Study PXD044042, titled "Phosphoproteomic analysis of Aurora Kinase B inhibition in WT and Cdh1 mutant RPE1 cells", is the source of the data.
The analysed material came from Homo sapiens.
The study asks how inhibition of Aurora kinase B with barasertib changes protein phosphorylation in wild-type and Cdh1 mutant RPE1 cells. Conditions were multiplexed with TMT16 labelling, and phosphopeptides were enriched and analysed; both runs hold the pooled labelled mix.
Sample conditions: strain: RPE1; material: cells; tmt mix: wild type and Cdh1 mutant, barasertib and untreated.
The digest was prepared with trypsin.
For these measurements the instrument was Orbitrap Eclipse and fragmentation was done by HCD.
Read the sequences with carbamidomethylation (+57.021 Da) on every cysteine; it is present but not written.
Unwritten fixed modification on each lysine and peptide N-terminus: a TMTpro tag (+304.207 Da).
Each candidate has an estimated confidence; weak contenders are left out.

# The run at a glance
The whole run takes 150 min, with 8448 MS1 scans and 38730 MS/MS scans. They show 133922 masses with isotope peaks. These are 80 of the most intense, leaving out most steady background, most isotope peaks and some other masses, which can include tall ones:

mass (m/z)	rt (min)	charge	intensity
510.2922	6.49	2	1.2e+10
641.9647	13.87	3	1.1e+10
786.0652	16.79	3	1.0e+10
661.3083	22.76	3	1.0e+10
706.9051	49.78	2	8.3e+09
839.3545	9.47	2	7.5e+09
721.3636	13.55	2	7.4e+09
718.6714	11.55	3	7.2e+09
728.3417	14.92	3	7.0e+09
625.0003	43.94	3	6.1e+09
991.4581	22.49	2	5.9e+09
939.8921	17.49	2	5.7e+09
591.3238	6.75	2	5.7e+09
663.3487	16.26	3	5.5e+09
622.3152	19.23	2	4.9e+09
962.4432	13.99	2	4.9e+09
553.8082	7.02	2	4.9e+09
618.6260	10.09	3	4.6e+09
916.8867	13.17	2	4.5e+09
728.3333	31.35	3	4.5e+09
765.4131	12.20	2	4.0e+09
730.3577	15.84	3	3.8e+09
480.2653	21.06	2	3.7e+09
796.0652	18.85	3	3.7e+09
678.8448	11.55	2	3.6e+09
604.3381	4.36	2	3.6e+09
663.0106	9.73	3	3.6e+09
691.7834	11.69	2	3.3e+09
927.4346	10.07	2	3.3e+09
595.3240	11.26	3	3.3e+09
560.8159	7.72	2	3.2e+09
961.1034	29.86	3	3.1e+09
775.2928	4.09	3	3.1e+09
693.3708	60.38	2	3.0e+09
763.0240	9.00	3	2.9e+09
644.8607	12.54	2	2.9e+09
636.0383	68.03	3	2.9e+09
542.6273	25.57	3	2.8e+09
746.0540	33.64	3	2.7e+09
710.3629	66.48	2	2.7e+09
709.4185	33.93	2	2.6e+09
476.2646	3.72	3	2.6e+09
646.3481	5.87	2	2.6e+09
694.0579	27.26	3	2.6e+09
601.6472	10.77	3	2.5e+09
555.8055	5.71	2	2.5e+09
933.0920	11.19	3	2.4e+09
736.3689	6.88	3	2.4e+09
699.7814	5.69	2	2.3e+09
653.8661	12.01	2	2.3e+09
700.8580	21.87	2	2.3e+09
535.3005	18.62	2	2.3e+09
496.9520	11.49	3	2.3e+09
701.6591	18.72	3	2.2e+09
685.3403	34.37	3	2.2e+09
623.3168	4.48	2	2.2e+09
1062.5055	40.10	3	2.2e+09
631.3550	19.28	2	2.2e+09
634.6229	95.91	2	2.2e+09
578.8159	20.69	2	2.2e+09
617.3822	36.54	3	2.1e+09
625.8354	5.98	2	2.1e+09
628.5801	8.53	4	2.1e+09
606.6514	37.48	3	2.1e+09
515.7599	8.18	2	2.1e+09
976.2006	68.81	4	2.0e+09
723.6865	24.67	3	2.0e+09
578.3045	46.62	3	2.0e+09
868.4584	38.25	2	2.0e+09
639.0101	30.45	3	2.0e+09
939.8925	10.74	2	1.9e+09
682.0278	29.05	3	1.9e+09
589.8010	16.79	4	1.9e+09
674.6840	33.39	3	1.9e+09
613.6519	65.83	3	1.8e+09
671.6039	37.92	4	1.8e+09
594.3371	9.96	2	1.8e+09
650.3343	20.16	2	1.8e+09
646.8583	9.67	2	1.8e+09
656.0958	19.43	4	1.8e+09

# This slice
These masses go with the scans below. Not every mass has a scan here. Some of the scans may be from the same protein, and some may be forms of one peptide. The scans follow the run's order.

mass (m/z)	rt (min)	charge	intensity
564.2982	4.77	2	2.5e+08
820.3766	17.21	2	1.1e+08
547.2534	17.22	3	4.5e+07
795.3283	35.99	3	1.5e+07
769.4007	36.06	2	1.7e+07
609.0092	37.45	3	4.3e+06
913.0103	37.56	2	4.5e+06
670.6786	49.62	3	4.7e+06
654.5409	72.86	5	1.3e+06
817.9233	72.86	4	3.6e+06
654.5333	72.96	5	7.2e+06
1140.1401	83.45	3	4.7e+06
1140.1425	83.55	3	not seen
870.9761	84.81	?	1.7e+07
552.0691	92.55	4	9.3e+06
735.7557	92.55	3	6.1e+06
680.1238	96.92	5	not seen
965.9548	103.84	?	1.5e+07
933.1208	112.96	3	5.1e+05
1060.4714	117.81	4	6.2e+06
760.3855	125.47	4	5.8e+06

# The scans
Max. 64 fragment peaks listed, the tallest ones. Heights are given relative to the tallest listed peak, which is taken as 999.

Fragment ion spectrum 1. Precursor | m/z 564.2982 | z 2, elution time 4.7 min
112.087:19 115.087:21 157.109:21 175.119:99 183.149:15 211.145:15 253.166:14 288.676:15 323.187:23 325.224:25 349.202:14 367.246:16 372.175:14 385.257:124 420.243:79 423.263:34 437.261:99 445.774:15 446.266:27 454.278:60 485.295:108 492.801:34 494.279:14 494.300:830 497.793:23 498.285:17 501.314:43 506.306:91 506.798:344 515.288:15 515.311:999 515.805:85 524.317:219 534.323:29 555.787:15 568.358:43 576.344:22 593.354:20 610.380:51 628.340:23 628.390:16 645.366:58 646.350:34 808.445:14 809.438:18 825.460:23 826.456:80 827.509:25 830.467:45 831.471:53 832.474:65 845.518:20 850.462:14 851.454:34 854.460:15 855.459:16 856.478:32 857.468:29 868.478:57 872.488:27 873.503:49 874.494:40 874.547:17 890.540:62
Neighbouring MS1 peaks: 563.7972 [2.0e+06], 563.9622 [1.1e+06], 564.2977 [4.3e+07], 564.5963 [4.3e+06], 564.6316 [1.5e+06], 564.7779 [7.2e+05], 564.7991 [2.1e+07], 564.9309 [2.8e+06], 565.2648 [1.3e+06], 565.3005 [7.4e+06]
Likeliest peptide: unknown

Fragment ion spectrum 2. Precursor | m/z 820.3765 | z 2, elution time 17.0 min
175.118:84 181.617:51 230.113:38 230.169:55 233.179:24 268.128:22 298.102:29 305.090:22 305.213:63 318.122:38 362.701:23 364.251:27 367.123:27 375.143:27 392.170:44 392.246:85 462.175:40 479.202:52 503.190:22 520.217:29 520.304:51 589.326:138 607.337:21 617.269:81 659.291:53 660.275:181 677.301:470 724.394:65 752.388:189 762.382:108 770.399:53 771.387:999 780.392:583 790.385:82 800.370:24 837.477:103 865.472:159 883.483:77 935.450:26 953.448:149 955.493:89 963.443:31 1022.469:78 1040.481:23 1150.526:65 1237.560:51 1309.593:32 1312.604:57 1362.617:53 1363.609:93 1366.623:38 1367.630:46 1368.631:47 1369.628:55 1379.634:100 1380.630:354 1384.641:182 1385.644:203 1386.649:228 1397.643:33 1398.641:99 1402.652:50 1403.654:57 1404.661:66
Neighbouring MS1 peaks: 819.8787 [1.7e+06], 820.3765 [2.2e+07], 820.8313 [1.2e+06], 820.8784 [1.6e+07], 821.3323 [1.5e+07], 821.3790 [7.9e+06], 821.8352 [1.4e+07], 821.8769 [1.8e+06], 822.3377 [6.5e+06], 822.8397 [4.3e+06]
Likeliest peptide: SQS[+79.9663]YIPTSGCR
Confidence: 99%
Protein: Pleckstrin homology domain-containing family A member 2 (PLEKHA2, Q9HB19)
Matched peaks: 175.118 y1 +R, 392.170 y3 +GC, 479.202 y4 +S, 677.301 y6 +PT, 790.385 y7 +I, 953.448 y8 +Y, 392.246 b1 +S, 520.304 b2 +Q, 963.443 b5 +S[+79.9663]YI, 318.122 y2-NH3, 375.143 y3-NH3, 462.175 y4-NH3, 659.291 y6-H2O, 660.275 y6-NH3, 1022.469 y9-H3PO4, 1150.526 y10-H3PO4, 589.326 b3-H3PO4, 752.388 b4-H3PO4, 865.472 b5-H3PO4, 364.251 a1, 935.450 a5, 771.387 p-H3PO4 2+, 305.090 internal SGC, 503.190 internal PTSGC, 305.213 intact tag

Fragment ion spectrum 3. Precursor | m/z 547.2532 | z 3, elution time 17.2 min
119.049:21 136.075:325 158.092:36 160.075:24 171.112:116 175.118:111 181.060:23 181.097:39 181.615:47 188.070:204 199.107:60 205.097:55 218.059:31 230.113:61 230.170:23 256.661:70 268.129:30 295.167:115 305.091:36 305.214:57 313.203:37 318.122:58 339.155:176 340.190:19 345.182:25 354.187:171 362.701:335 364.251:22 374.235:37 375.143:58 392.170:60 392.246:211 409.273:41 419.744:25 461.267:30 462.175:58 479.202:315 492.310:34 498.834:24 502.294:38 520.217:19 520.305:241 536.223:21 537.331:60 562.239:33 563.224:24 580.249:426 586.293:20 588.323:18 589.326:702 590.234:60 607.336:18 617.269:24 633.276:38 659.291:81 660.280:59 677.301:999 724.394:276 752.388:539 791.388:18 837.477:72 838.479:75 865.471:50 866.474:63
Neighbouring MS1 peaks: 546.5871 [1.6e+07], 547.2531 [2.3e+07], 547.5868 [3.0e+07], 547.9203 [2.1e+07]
Same neutral mass as scan 2, in a different charge state and at about the same time. Shared peaks include scan 2's b1, b2, y1, y3, y4 and y6.
Likeliest peptide: SQS[+79.9663]YIPTSGCR
Confidence: 99%
Protein: Pleckstrin homology domain-containing family A member 2 (PLEKHA2, Q9HB19)
Matched peaks: 175.118 y1 +R, 392.170 y3 +GC, 479.202 y4 +S, 580.249 y5 +T, 677.301 y6 +P, 339.155 y6 2+, 392.246 b1 +S, 520.305 b2 +Q, 158.092 y1-NH3, 318.122 y2-NH3, 375.143 y3-NH3, 462.175 y4-NH3, 562.239 y5-H2O, 563.224 y5-NH3, 659.291 y6-H2O, 660.280 y6-NH3, 502.294 b2-H2O, 589.326 b3-H3PO4, 752.388 b4-H3PO4, 865.471 b5-H3PO4, 364.251 a1, 492.310 a2, 171.112 internal PT-CO, 181.097 internal PT-H2O, 199.107 internal PT, 218.059 internal GC, 305.091 internal SGC, 136.075 Y immonium, 305.214 intact tag

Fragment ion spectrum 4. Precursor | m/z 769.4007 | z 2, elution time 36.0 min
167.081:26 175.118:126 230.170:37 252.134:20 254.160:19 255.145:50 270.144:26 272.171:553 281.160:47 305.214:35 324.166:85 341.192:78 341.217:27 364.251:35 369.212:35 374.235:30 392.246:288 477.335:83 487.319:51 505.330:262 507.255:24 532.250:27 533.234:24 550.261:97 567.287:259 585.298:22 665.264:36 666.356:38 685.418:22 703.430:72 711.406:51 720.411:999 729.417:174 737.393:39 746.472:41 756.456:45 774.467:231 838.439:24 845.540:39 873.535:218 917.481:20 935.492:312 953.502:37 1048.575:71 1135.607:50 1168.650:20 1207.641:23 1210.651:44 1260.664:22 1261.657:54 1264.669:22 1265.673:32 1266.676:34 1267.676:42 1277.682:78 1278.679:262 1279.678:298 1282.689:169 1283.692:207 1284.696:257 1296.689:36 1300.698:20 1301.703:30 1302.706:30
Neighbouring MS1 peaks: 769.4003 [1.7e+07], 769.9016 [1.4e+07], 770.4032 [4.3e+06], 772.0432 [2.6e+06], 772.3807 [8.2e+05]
Likeliest peptide: SLPTAVPES[+79.9663]PR
Confidence: 99%
Protein: La-related protein 1B (LARP1B, Q659C4)
Matched peaks: 175.118 y1 +R, 272.171 y2 +P, 665.264 y5 +PES[+79.9663], 392.246 b1 +S, 505.330 b2 +L, 703.430 b4 +PT, 774.467 b5 +A, 873.535 b6 +V, 254.160 y2-H2O, 255.145 y2-NH3, 341.192 y3-H3PO4, 567.287 y5-H3PO4, 666.356 y6-H3PO4, 737.393 y7-H3PO4, 838.439 y8-H3PO4, 935.492 y9-H3PO4, 1048.575 y10-H3PO4, 487.319 b2-H2O, 685.418 b4-H2O, 756.456 b5-H2O, 1168.650 b9-H3PO4, 364.251 a1, 477.335 a2, 746.472 a5, 845.540 a6, 720.411 p-H3PO4 2+, 252.134 internal PTA-H2O, 270.144 internal PTA, 369.212 internal PTAV, 305.214 intact tag

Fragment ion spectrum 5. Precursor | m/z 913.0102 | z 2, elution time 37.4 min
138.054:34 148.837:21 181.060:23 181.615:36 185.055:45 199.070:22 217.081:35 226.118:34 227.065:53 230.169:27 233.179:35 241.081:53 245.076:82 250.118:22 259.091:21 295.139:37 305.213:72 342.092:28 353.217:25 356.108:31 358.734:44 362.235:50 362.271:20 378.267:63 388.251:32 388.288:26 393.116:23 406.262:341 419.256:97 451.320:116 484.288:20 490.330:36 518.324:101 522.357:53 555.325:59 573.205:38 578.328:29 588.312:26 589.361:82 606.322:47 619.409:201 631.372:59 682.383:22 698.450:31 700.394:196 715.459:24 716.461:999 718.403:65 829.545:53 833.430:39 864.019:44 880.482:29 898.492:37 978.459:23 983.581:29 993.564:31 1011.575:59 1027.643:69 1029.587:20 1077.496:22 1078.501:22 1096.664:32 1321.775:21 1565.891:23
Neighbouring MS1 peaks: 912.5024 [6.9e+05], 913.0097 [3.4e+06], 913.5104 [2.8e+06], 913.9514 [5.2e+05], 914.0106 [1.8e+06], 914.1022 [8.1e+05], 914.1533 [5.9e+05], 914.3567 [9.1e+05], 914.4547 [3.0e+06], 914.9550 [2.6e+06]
Likeliest peptide: TPQS[+79.9663]PTLPPAK
Confidence: 95%
Protein: Coxsackievirus and adenovirus receptor (CXADR, P78310)
Matched peaks: 451.320 y1 +K, 522.357 y2 +A, 619.409 y3 +P, 716.461 y4 +P, 829.545 y5 +L, 1027.643 y7 +PT, 406.262 b1 +T, 631.372 b3 +PQ, 698.450 y4-H2O, 1096.664 y8-H3PO4, 1321.775 y10-H3PO4, 700.394 b4-H3PO4, 898.492 b6-H3PO4, 978.459 b6-H2O, 1011.575 b7-H3PO4, 378.267 a1, 864.019 p-H3PO4 2+, 226.118 internal PQ, 393.116 internal PQS[+79.9663], 305.213 intact tag

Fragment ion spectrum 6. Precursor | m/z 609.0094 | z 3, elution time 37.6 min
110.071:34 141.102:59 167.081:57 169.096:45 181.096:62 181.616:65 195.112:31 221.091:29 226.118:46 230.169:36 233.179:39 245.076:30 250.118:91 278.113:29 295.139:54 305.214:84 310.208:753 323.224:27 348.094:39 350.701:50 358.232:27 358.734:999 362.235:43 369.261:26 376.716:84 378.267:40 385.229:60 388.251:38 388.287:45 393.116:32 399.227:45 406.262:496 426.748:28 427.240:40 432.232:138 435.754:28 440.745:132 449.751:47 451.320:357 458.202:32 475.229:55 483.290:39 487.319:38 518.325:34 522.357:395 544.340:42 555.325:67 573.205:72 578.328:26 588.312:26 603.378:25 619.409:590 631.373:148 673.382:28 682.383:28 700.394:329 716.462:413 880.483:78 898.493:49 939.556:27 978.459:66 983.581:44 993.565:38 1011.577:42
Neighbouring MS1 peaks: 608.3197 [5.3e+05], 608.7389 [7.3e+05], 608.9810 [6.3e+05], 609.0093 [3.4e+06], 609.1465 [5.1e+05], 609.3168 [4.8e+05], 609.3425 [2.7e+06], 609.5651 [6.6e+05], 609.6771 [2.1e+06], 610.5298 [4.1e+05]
The same neutral mass as scan 5, at another charge and at about the same time. Recurring here: scan 5's b1, b3, y1, y2, y3 and y4.
Likeliest peptide: TPQS[+79.9663]PTLPPAK
Confidence: 99%
Protein: Coxsackievirus and adenovirus receptor (CXADR, P78310)
Matched peaks: 451.320 y1 +K, 522.357 y2 +A, 619.409 y3 +P, 310.208 y3 2+, 716.462 y4 +P, 358.734 y4 2+, 406.262 b1 +T, 631.373 b3 +PQ, 700.394 b4-H3PO4, 898.493 b6-H3PO4, 978.459 b6-H2O, 1011.577 b7-H3PO4, 378.267 a1, 603.378 a3, 141.102 internal PA-CO, 169.096 internal PA, 195.112 internal PP, 226.118 internal PQ, 393.116 internal PQS[+79.9663], 305.214 intact tag

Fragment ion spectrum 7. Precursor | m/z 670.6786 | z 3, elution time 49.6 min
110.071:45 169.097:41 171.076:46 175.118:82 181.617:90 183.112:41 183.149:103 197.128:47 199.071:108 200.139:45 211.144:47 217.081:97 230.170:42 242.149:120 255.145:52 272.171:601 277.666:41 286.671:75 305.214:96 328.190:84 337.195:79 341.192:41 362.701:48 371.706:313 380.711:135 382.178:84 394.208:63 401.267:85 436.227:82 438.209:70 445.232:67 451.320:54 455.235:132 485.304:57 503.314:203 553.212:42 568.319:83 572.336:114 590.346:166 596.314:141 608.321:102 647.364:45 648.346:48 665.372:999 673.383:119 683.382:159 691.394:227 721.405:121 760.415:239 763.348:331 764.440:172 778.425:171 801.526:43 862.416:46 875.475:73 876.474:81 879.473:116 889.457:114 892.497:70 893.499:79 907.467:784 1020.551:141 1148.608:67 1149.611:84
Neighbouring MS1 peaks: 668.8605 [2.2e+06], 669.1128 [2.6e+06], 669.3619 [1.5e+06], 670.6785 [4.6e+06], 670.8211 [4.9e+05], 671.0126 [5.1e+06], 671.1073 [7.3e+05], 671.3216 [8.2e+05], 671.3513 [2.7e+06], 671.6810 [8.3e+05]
Likeliest peptide: PTSTSELQVPINS[+79.9663]PR
Confidence: 99%
Protein: La-related protein 1B (LARP1B, Q659C4)
Matched peaks: 175.118 y1 +R, 272.171 y2 +P, 553.212 y4 +NS[+79.9663], 763.348 y6 +PI, 382.178 y6 2+, 862.416 y7 +V, 503.314 b2 +PT, 590.346 b3 +S, 691.394 b4 +T, 778.425 b5 +S, 907.467 b6 +E, 1020.551 b7 +L, 1148.608 b8 +Q, 255.145 y2-NH3, 341.192 y3-H3PO4, 455.235 y4-H3PO4, 568.319 y5-H3PO4, 665.372 y6-H3PO4, 764.440 y7-H3PO4, 892.497 y8-H3PO4, 485.304 b2-H2O, 572.336 b3-H2O, 673.383 b4-H2O, 760.415 b5-H2O, 889.457 b6-H2O, 879.473 a6, 183.149 internal PI-CO, 197.128 internal VP, 199.071 internal SE-H2O, 211.144 internal PI, 217.081 internal SE, 242.149 internal LQ, 305.214 intact tag, 1149.611 b8 13C

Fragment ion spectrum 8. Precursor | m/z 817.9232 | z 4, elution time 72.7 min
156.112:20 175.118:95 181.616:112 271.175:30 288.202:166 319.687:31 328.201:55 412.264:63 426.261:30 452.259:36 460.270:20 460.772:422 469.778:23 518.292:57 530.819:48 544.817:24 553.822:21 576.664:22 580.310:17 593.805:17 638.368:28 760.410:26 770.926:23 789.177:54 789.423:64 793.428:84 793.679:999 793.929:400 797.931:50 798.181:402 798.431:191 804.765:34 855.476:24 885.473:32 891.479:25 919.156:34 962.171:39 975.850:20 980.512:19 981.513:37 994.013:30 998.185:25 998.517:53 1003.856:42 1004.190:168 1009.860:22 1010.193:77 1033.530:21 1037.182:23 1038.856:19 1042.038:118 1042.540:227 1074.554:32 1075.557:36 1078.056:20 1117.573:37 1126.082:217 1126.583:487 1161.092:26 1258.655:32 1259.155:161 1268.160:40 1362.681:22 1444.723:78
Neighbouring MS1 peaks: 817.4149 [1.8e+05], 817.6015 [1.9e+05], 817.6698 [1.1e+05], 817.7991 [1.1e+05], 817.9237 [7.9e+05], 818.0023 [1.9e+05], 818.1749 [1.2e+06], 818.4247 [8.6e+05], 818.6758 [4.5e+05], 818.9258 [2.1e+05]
Likeliest peptide: GHRPVS[+79.9663]PAPGASGLRPCLWQLETELR
Confidence: 90%
Protein: Zinc finger protein Rlf (RLF, Q13129)
Matched peaks: 175.118 y1 +R, 288.202 y2 +L, 518.292 y4 +TE, 760.410 y6 +LE, 1074.554 y8 +WQ, 1444.723 y11 +PCL, 1042.038 y18 2+, 1126.082 y20 2+ +PA, 328.201 b3 2+ +GHR, 426.261 b5 2+ +PV, 593.805 b8 2+ +S[+79.9663]PA, 271.175 y2-NH3, 1033.530 y18-NH3 2+, 1117.573 y20-NH3 2+, 1258.655 y23-H3PO4 2+, 638.368 b3-NH3, 319.687 b3-NH3 2+, 460.772 b6-H3PO4 2+, 544.817 b8-H3PO4 2+, 793.428 p-H3PO4 4+, 1042.540 y18 2+ 13C, 1075.557 y8 13C, 1126.583 y20 2+ 13C

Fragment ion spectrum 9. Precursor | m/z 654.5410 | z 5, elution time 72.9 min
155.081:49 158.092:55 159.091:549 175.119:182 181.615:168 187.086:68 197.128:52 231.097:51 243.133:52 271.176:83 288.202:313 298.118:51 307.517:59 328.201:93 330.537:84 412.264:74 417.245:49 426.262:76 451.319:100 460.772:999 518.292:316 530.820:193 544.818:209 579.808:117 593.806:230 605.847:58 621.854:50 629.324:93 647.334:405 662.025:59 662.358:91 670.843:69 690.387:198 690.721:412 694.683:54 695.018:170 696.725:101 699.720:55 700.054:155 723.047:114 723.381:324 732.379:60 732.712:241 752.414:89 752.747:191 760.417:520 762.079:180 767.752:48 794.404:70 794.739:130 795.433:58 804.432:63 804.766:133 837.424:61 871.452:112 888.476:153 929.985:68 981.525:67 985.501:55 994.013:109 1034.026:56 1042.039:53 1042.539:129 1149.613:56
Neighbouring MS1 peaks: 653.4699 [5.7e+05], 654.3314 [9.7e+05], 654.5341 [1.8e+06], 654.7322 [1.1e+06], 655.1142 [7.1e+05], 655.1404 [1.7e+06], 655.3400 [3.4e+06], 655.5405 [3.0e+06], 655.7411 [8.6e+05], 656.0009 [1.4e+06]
Same neutral mass as scan 8, at another charge and at about the same time. The peaks in common include scan 8's b3 2+, b5 2+, b8 2+, y1, y2, y4, y6 and y18 2+.
Likeliest peptide: GHRPVS[+79.9663]PAPGASGLRPCLWQLETELR
Confidence: 99%
Protein: Zinc finger protein Rlf (RLF, Q13129)
Matched peaks: 175.119 y1 +R, 288.202 y2 +L, 417.245 y3 +E, 518.292 y4 +T, 647.334 y5 +E, 760.417 y6 +L, 888.476 y7 +Q, 1042.039 y18 2+, 328.201 b3 2+ +GHR, 426.262 b5 2+ +PV, 593.806 b8 2+ +S[+79.9663]PA, 670.843 b10 2+ +PG, 694.683 b17 3+, 732.379 b18 3+ +L, 794.404 b19 3+ +W, 158.092 y1-NH3, 271.176 y2-NH3, 629.324 y5-H2O, 871.452 y7-NH3, 460.772 b6-H3PO4 2+, 544.818 b8-H3PO4 2+, 621.854 b10-H3PO4 2+, 155.081 internal PG, 197.128 internal PV, 231.097 internal ET, 243.133 internal LE, 159.091 W immonium, 794.739 b19 3+ 13C, 1042.539 y18 2+ 13C

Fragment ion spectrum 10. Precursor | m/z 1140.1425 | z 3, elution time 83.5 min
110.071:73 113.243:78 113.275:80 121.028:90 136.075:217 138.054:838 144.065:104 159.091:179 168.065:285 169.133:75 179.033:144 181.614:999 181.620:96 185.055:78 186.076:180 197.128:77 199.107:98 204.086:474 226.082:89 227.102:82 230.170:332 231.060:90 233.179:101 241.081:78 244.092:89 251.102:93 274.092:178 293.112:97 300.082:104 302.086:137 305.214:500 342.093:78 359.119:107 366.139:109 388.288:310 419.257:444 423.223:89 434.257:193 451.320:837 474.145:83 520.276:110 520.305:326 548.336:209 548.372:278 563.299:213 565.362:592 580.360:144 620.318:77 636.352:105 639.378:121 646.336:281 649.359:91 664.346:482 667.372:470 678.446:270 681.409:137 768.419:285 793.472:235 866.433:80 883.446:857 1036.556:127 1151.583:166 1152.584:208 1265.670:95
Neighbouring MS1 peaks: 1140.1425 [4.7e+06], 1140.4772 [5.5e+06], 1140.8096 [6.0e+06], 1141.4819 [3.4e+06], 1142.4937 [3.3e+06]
Likeliest peptide: NTFTDWS[+79.9663]DNDS[+79.9663]DYEIDDQDLNK
Confidence: 70%
Lower-ranked matches: NTFTDWS[+79.9663]DNDSDY[+79.9663]EIDDQDLNK, probability 25%
The fragments leave the site open.
Protein: La-related protein 1B (LARP1B, Q659C4)
Matched peaks, taking the likeliest candidate: 451.320 y1 +K, 565.362 y2 +N, 678.446 y3 +L, 793.472 y4 +D, 1036.556 y6 +DQ, 1151.583 y7 +D, 419.257 b1 +N, 520.305 b2 +T, 667.372 b3 +F, 768.419 b4 +T, 883.446 b5 +D, 548.336 y2-NH3, 649.359 b3-H2O, 639.378 a3, 359.119 internal DDQ, 474.145 internal DDQD, 136.075 Y immonium, 159.091 W immonium, 305.214 intact tag, 1152.584 y7 13C

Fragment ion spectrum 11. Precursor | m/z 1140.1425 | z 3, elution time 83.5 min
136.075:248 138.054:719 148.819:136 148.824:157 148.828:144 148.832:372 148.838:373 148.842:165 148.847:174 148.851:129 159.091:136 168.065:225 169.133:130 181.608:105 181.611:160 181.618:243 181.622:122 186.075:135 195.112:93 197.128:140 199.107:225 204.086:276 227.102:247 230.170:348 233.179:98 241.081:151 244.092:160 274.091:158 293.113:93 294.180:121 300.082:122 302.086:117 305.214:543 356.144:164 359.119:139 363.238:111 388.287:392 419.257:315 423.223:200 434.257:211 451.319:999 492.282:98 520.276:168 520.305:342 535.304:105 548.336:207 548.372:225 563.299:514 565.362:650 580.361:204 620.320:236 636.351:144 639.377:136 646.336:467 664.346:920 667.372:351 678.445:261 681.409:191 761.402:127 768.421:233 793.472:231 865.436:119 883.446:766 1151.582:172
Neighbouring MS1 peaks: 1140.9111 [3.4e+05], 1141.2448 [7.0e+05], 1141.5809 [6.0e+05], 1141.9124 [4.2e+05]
Likeliest peptide: NTFTDWS[+79.9663]DNDS[+79.9663]DYEIDDQDLNK
Confidence: 65%
Lower-ranked matches: NTFTDWS[+79.9663]DNDSDY[+79.9663]EIDDQDLNK, probability 20%; something else, probability 15%
The fragments leave the site open.
Protein: La-related protein 1B (LARP1B, Q659C4)
Matched peaks, taking the likeliest candidate: 451.319 y1 +K, 565.362 y2 +N, 678.445 y3 +L, 793.472 y4 +D, 1151.582 y7 +DDQ, 419.257 b1 +N, 520.305 b2 +T, 667.372 b3 +F, 768.421 b4 +T, 883.446 b5 +D, 548.336 y2-NH3, 865.436 b5-H2O, 639.377 a3, 359.119 internal DDQ, 136.075 Y immonium, 159.091 W immonium, 305.214 intact tag

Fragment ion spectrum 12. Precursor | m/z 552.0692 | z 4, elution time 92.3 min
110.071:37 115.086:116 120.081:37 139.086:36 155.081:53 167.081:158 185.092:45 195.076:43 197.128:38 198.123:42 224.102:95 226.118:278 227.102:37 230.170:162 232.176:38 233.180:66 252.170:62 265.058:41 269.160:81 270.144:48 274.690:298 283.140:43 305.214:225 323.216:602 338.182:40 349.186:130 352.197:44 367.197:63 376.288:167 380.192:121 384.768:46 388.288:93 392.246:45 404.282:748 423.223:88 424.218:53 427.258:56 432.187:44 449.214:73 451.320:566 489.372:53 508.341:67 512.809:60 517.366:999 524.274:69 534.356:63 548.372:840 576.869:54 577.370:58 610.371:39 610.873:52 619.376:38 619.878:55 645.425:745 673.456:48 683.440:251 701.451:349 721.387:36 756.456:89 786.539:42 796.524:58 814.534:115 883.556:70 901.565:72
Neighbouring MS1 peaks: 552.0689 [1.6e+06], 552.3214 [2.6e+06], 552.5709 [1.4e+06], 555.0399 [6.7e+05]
Likeliest peptide: VLPSISLS[+79.9663]PGPQPPK
Confidence: 95%
Protein: Cell cycle checkpoint control protein RAD9A (RAD9A, Q99638)
Matched peaks: 451.320 y1 +K, 548.372 y2 +P, 274.690 y2 2+, 645.425 y3 +P, 323.216 y3 2+, 512.809 y7 2+, 404.282 b1 +V, 517.366 b2 +L, 701.451 b4 +PS, 814.534 b5 +I, 901.565 b6 +S, 756.456 y4-NH3, 427.258 y5-NH3 2+, 683.440 b4-H2O, 796.524 b5-H2O, 883.556 b6-H2O, 376.288 a1, 489.372 a2, 673.456 a4, 786.539 a5, 155.081 internal PG, 167.081 internal PS-H2O, 185.092 internal PS, 198.123 internal PQ-CO, 226.118 internal PQ, 265.058 internal S[+79.9663]P, 283.140 internal GPQ, 380.192 internal PGPQ, 305.214 intact tag

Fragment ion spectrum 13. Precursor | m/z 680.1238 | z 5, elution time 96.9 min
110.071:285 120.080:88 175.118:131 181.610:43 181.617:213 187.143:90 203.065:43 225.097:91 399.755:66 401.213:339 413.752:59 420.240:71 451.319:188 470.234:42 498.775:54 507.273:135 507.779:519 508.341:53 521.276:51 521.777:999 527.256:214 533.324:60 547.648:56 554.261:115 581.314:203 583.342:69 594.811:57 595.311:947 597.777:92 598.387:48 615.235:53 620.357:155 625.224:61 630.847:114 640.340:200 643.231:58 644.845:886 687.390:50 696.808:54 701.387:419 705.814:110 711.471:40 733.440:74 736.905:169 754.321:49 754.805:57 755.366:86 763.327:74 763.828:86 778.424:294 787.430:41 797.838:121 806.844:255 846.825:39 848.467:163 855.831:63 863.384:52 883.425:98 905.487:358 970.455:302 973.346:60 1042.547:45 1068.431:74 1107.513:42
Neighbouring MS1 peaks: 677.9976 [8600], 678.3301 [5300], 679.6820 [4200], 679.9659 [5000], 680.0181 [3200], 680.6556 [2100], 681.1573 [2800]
Likeliest peptide: DSLLDGHFVLATLSDTDSHSQDLGS[+79.9663]PER
Confidence: 99%
Protein: Cell cycle checkpoint control protein RAD9A (RAD9A, Q99638)
Matched peaks: 175.118 y1 +R, 401.213 y3 +PE, 1068.431 y9, 754.805 y13 2+, 855.831 y15 2+ +SD, 420.240 b1 +D, 507.273 b2 +S, 620.357 b3 +L, 733.440 b4 +L, 848.467 b5 +D, 905.487 b6 +G, 1042.547 b7 +H, 521.777 b7 2+, 595.311 b8 2+ +F, 644.845 b9 2+ +V, 701.387 b10 2+ +L, 736.905 b11 2+ +A, 787.430 b12 2+ +T, 470.234 y4-H3PO4, 527.256 y5-H3PO4, 640.340 y6-H3PO4, 755.366 y7-H3PO4, 883.425 y8-H3PO4, 970.455 y9-H3PO4, 1107.513 y10-H3PO4, 554.261 y10-H3PO4 2+, 597.777 y11-H3PO4 2+, 705.814 y13-H3PO4 2+, 763.327 y14-H3PO4 2+, 806.844 y15-H3PO4 2+, 846.825 y15-H2O 2+, 863.384 y16-H3PO4 2+, 778.424 b12-H2O 2+, 203.065 internal SD, 225.097 internal SH, 110.071 H immonium, 120.080 F immonium, 763.828 y14-H3PO4 2+ 13C

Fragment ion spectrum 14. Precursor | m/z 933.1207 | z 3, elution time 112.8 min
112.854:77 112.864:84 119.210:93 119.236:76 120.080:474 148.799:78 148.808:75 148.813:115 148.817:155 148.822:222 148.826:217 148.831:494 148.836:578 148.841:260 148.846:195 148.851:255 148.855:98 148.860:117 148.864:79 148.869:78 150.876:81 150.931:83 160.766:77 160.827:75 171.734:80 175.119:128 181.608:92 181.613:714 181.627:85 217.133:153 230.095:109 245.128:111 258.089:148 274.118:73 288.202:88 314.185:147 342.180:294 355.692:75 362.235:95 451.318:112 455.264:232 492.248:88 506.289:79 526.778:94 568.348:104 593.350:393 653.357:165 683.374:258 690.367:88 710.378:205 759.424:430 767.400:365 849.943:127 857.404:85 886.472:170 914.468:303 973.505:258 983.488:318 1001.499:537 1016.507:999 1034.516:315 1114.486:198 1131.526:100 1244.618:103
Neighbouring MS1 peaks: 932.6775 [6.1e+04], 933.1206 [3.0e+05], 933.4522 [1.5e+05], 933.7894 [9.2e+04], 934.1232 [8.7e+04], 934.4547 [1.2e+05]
Likeliest peptide: GSGFGGFSPPFLLDPCPS[+79.9663]PAHIR
Confidence: 99%
Protein: Semaphorin-4F (SEMA4F, O95754)
Matched peaks: 175.119 y1 +R, 288.202 y2 +I, 593.350 y5 +PAH, 857.404 y7 +PS[+79.9663], 1114.486 y9 +PC, 362.235 b1 +G, 506.289 b3 +SG, 653.357 b4 +F, 710.378 b5 +G, 767.400 b6 +G, 914.468 b7 +F, 1001.499 b8 +S, 759.424 y7-H3PO4, 1016.507 y9-H3PO4, 1131.526 y10-H3PO4, 1244.618 y11-H3PO4, 849.943 y15-H3PO4 2+, 983.488 b8-H2O, 886.472 a7, 973.505 a8, 217.133 internal PF-CO, 230.095 internal PC-CO, 245.128 internal PF, 258.089 internal PC, 342.180 internal PPF, 455.264 internal PPFL, 568.348 internal PPFLL, 683.374 internal PPFLLD, 120.080 F immonium

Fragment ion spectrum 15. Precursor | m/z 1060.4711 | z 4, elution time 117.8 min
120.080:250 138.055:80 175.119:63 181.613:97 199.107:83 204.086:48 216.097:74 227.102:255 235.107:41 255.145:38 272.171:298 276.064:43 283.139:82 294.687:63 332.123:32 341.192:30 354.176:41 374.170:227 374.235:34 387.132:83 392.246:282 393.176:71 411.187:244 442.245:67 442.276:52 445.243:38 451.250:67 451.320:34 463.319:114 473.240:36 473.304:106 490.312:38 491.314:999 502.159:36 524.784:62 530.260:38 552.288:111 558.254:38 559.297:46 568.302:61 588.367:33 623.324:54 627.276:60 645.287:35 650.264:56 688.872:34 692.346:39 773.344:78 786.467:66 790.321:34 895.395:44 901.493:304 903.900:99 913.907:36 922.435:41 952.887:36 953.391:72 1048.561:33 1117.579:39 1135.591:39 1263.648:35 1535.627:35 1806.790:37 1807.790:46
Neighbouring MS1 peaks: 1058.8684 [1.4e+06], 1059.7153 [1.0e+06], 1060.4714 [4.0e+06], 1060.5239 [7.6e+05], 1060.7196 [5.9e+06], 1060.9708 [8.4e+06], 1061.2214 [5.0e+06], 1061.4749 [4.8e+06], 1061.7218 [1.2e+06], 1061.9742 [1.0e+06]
Likeliest peptide: SVPPTDFSQLIDCPEFVPGQAFCSHTES[+79.9663]APNS[+79.9663]PR
Confidence: 75%
Lower-ranked matches: SVPPTDFSQLIDCPEFVPGQAFCS[+79.9663]HTESAPNS[+79.9663]PR, probability 5%; SVPPTDFSQLIDCPEFVPGQAFCSHT[+79.9663]ESAPNS[+79.9663]PR, probability 5%
The fragments leave the site open.
Protein: La-related protein 1B (LARP1B, Q659C4)
Matched peaks, taking the likeliest candidate: 175.119 y1 +R, 272.171 y2 +P, 650.264 y5 +PNS[+79.9663], 392.246 b1 +S, 491.314 b2 +V, 588.367 b3 +P, 786.467 b5 +PT, 901.493 b6 +D, 1048.561 b7 +F, 1135.591 b8 +S, 1263.648 b9 +Q, 255.145 y2-NH3, 341.192 y3-H3PO4, 552.288 y5-H3PO4, 623.324 y6-H3PO4, 790.321 y7-H3PO4, 952.887 y17-H3PO4 2+, 473.304 b2-H2O, 1117.579 b8-H2O, 463.319 a2, 199.107 internal PT, 216.097 internal SQ, 227.102 internal PE, 235.107 internal FS, 276.064 internal DC, 283.139 internal PGQ, 354.176 internal PGQA, 374.170 internal PEF, 387.132 internal CPE, 411.187 internal PPTD, 473.240 internal PEFV, 502.159 internal DCPE, 558.254 internal PPTDF, 645.287 internal PPTDFS, 120.080 F immonium, 953.391 y17-H3PO4 2+ 13C

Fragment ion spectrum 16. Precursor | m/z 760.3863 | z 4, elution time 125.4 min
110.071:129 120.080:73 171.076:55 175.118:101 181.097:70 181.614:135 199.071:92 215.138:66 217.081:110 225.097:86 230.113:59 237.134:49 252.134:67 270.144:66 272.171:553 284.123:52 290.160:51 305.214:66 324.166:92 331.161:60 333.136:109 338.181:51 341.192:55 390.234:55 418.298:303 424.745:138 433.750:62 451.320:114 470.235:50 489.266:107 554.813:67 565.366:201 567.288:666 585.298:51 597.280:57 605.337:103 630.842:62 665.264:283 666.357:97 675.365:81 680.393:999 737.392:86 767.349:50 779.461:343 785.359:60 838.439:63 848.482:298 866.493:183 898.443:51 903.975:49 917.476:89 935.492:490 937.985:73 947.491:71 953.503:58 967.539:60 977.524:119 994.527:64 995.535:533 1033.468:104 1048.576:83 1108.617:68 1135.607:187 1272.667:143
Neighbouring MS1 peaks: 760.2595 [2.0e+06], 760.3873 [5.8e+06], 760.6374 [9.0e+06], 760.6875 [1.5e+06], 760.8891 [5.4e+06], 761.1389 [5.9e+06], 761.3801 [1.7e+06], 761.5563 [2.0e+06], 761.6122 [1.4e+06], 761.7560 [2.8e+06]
Against scan 4, this peptide measures about 1500.73 Da heavier. Recurring here: that scan's y1, y2 and y5.
Likeliest peptide: LFDVSEITSAAMVHSLPTAVPES[+79.9663]PR
Confidence: 99%
Protein: La-related protein 1B (LARP1B, Q659C4)
Matched peaks: 175.118 y1 +R, 272.171 y2 +P, 665.264 y5 +PES[+79.9663], 333.136 y5 2+, 1033.468 y9, 418.298 b1 +L, 565.366 b2 +F, 680.393 b3 +D, 779.461 b4 +V, 866.493 b5 +S, 995.535 b6 +E, 1108.617 b7 +I, 341.192 y3-H3PO4, 470.235 y4-H3PO4, 567.288 y5-H3PO4, 666.357 y6-H3PO4, 737.392 y7-H3PO4, 838.439 y8-H3PO4, 935.492 y9-H3PO4, 1048.576 y10-H3PO4, 1135.607 y11-H3PO4, 1272.667 y12-H3PO4, 848.482 b5-H2O, 977.524 b6-H2O, 937.985 b15-H2O 2+, 994.527 b16-H2O 2+, 967.539 a6, 199.071 internal SE-H2O, 215.138 internal IT, 217.081 internal SE, 225.097 internal HS, 230.113 internal SAA, 237.134 internal VH, 252.134 internal PTA-H2O, 270.144 internal PTA, 324.166 internal VHS, 331.161 internal TSAA, 338.181 internal HSL, 110.071 H immonium, 120.080 F immonium, 305.214 intact tag

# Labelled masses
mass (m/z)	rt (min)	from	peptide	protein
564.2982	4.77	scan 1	no label	-
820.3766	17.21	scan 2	SQS[+79.9663]YIPTSGCR	PLEKHA2
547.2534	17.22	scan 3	SQS[+79.9663]YIPTSGCR	PLEKHA2
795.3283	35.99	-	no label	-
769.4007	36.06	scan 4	SLPTAVPES[+79.9663]PR	LARP1B
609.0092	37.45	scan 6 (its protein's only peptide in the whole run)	TPQS[+79.9663]PTLPPAK	CXADR (rests on one peptide)
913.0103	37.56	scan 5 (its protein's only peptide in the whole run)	TPQS[+79.9663]PTLPPAK	CXADR (rests on one peptide)
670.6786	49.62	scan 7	PTSTSELQVPINS[+79.9663]PR	LARP1B
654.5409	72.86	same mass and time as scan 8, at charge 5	GHRPVS[+79.9663]PAPGASGLRPCLWQLETELR	RLF
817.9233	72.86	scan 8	GHRPVS[+79.9663]PAPGASGLRPCLWQLETELR	RLF
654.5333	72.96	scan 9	GHRPVS[+79.9663]PAPGASGLRPCLWQLETELR	RLF
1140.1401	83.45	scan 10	NTFTDWS[+79.9663]DNDS[+79.9663]DYEIDDQDLNK (site uncertain)	LARP1B
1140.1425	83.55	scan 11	NTFTDWS[+79.9663]DNDS[+79.9663]DYEIDDQDLNK (site uncertain)	LARP1B
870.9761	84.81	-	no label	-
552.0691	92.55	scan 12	VLPSISLS[+79.9663]PGPQPPK	RAD9A
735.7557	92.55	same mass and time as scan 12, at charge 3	VLPSISLS[+79.9663]PGPQPPK	RAD9A
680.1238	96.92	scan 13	DSLLDGHFVLATLSDTDSHSQDLGS[+79.9663]PER	RAD9A
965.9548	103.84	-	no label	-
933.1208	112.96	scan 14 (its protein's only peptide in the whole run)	GSGFGGFSPPFLLDPCPS[+79.9663]PAHIR	SEMA4F (rests on one peptide)
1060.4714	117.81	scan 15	SVPPTDFSQLIDCPEFVPGQAFCSHTES[+79.9663]APNS[+79.9663]PR (site uncertain)	LARP1B
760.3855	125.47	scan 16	LFDVSEITSAAMVHSLPTAVPES[+79.9663]PR	LARP1B

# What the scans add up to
- Scans 4, 7, 10, 11, 15 and 16: 5 peptides of La-related protein 1B (LARP1B, Q659C4). These scans cover residues 304-337, 426-447, 571-595 and 888-902 of its 914 residues.
- Scans 12 and 13: 2 peptides of Cell cycle checkpoint control protein RAD9A (RAD9A, Q99638). These scans cover residues 253-280 and 321-335 of its 391 residues.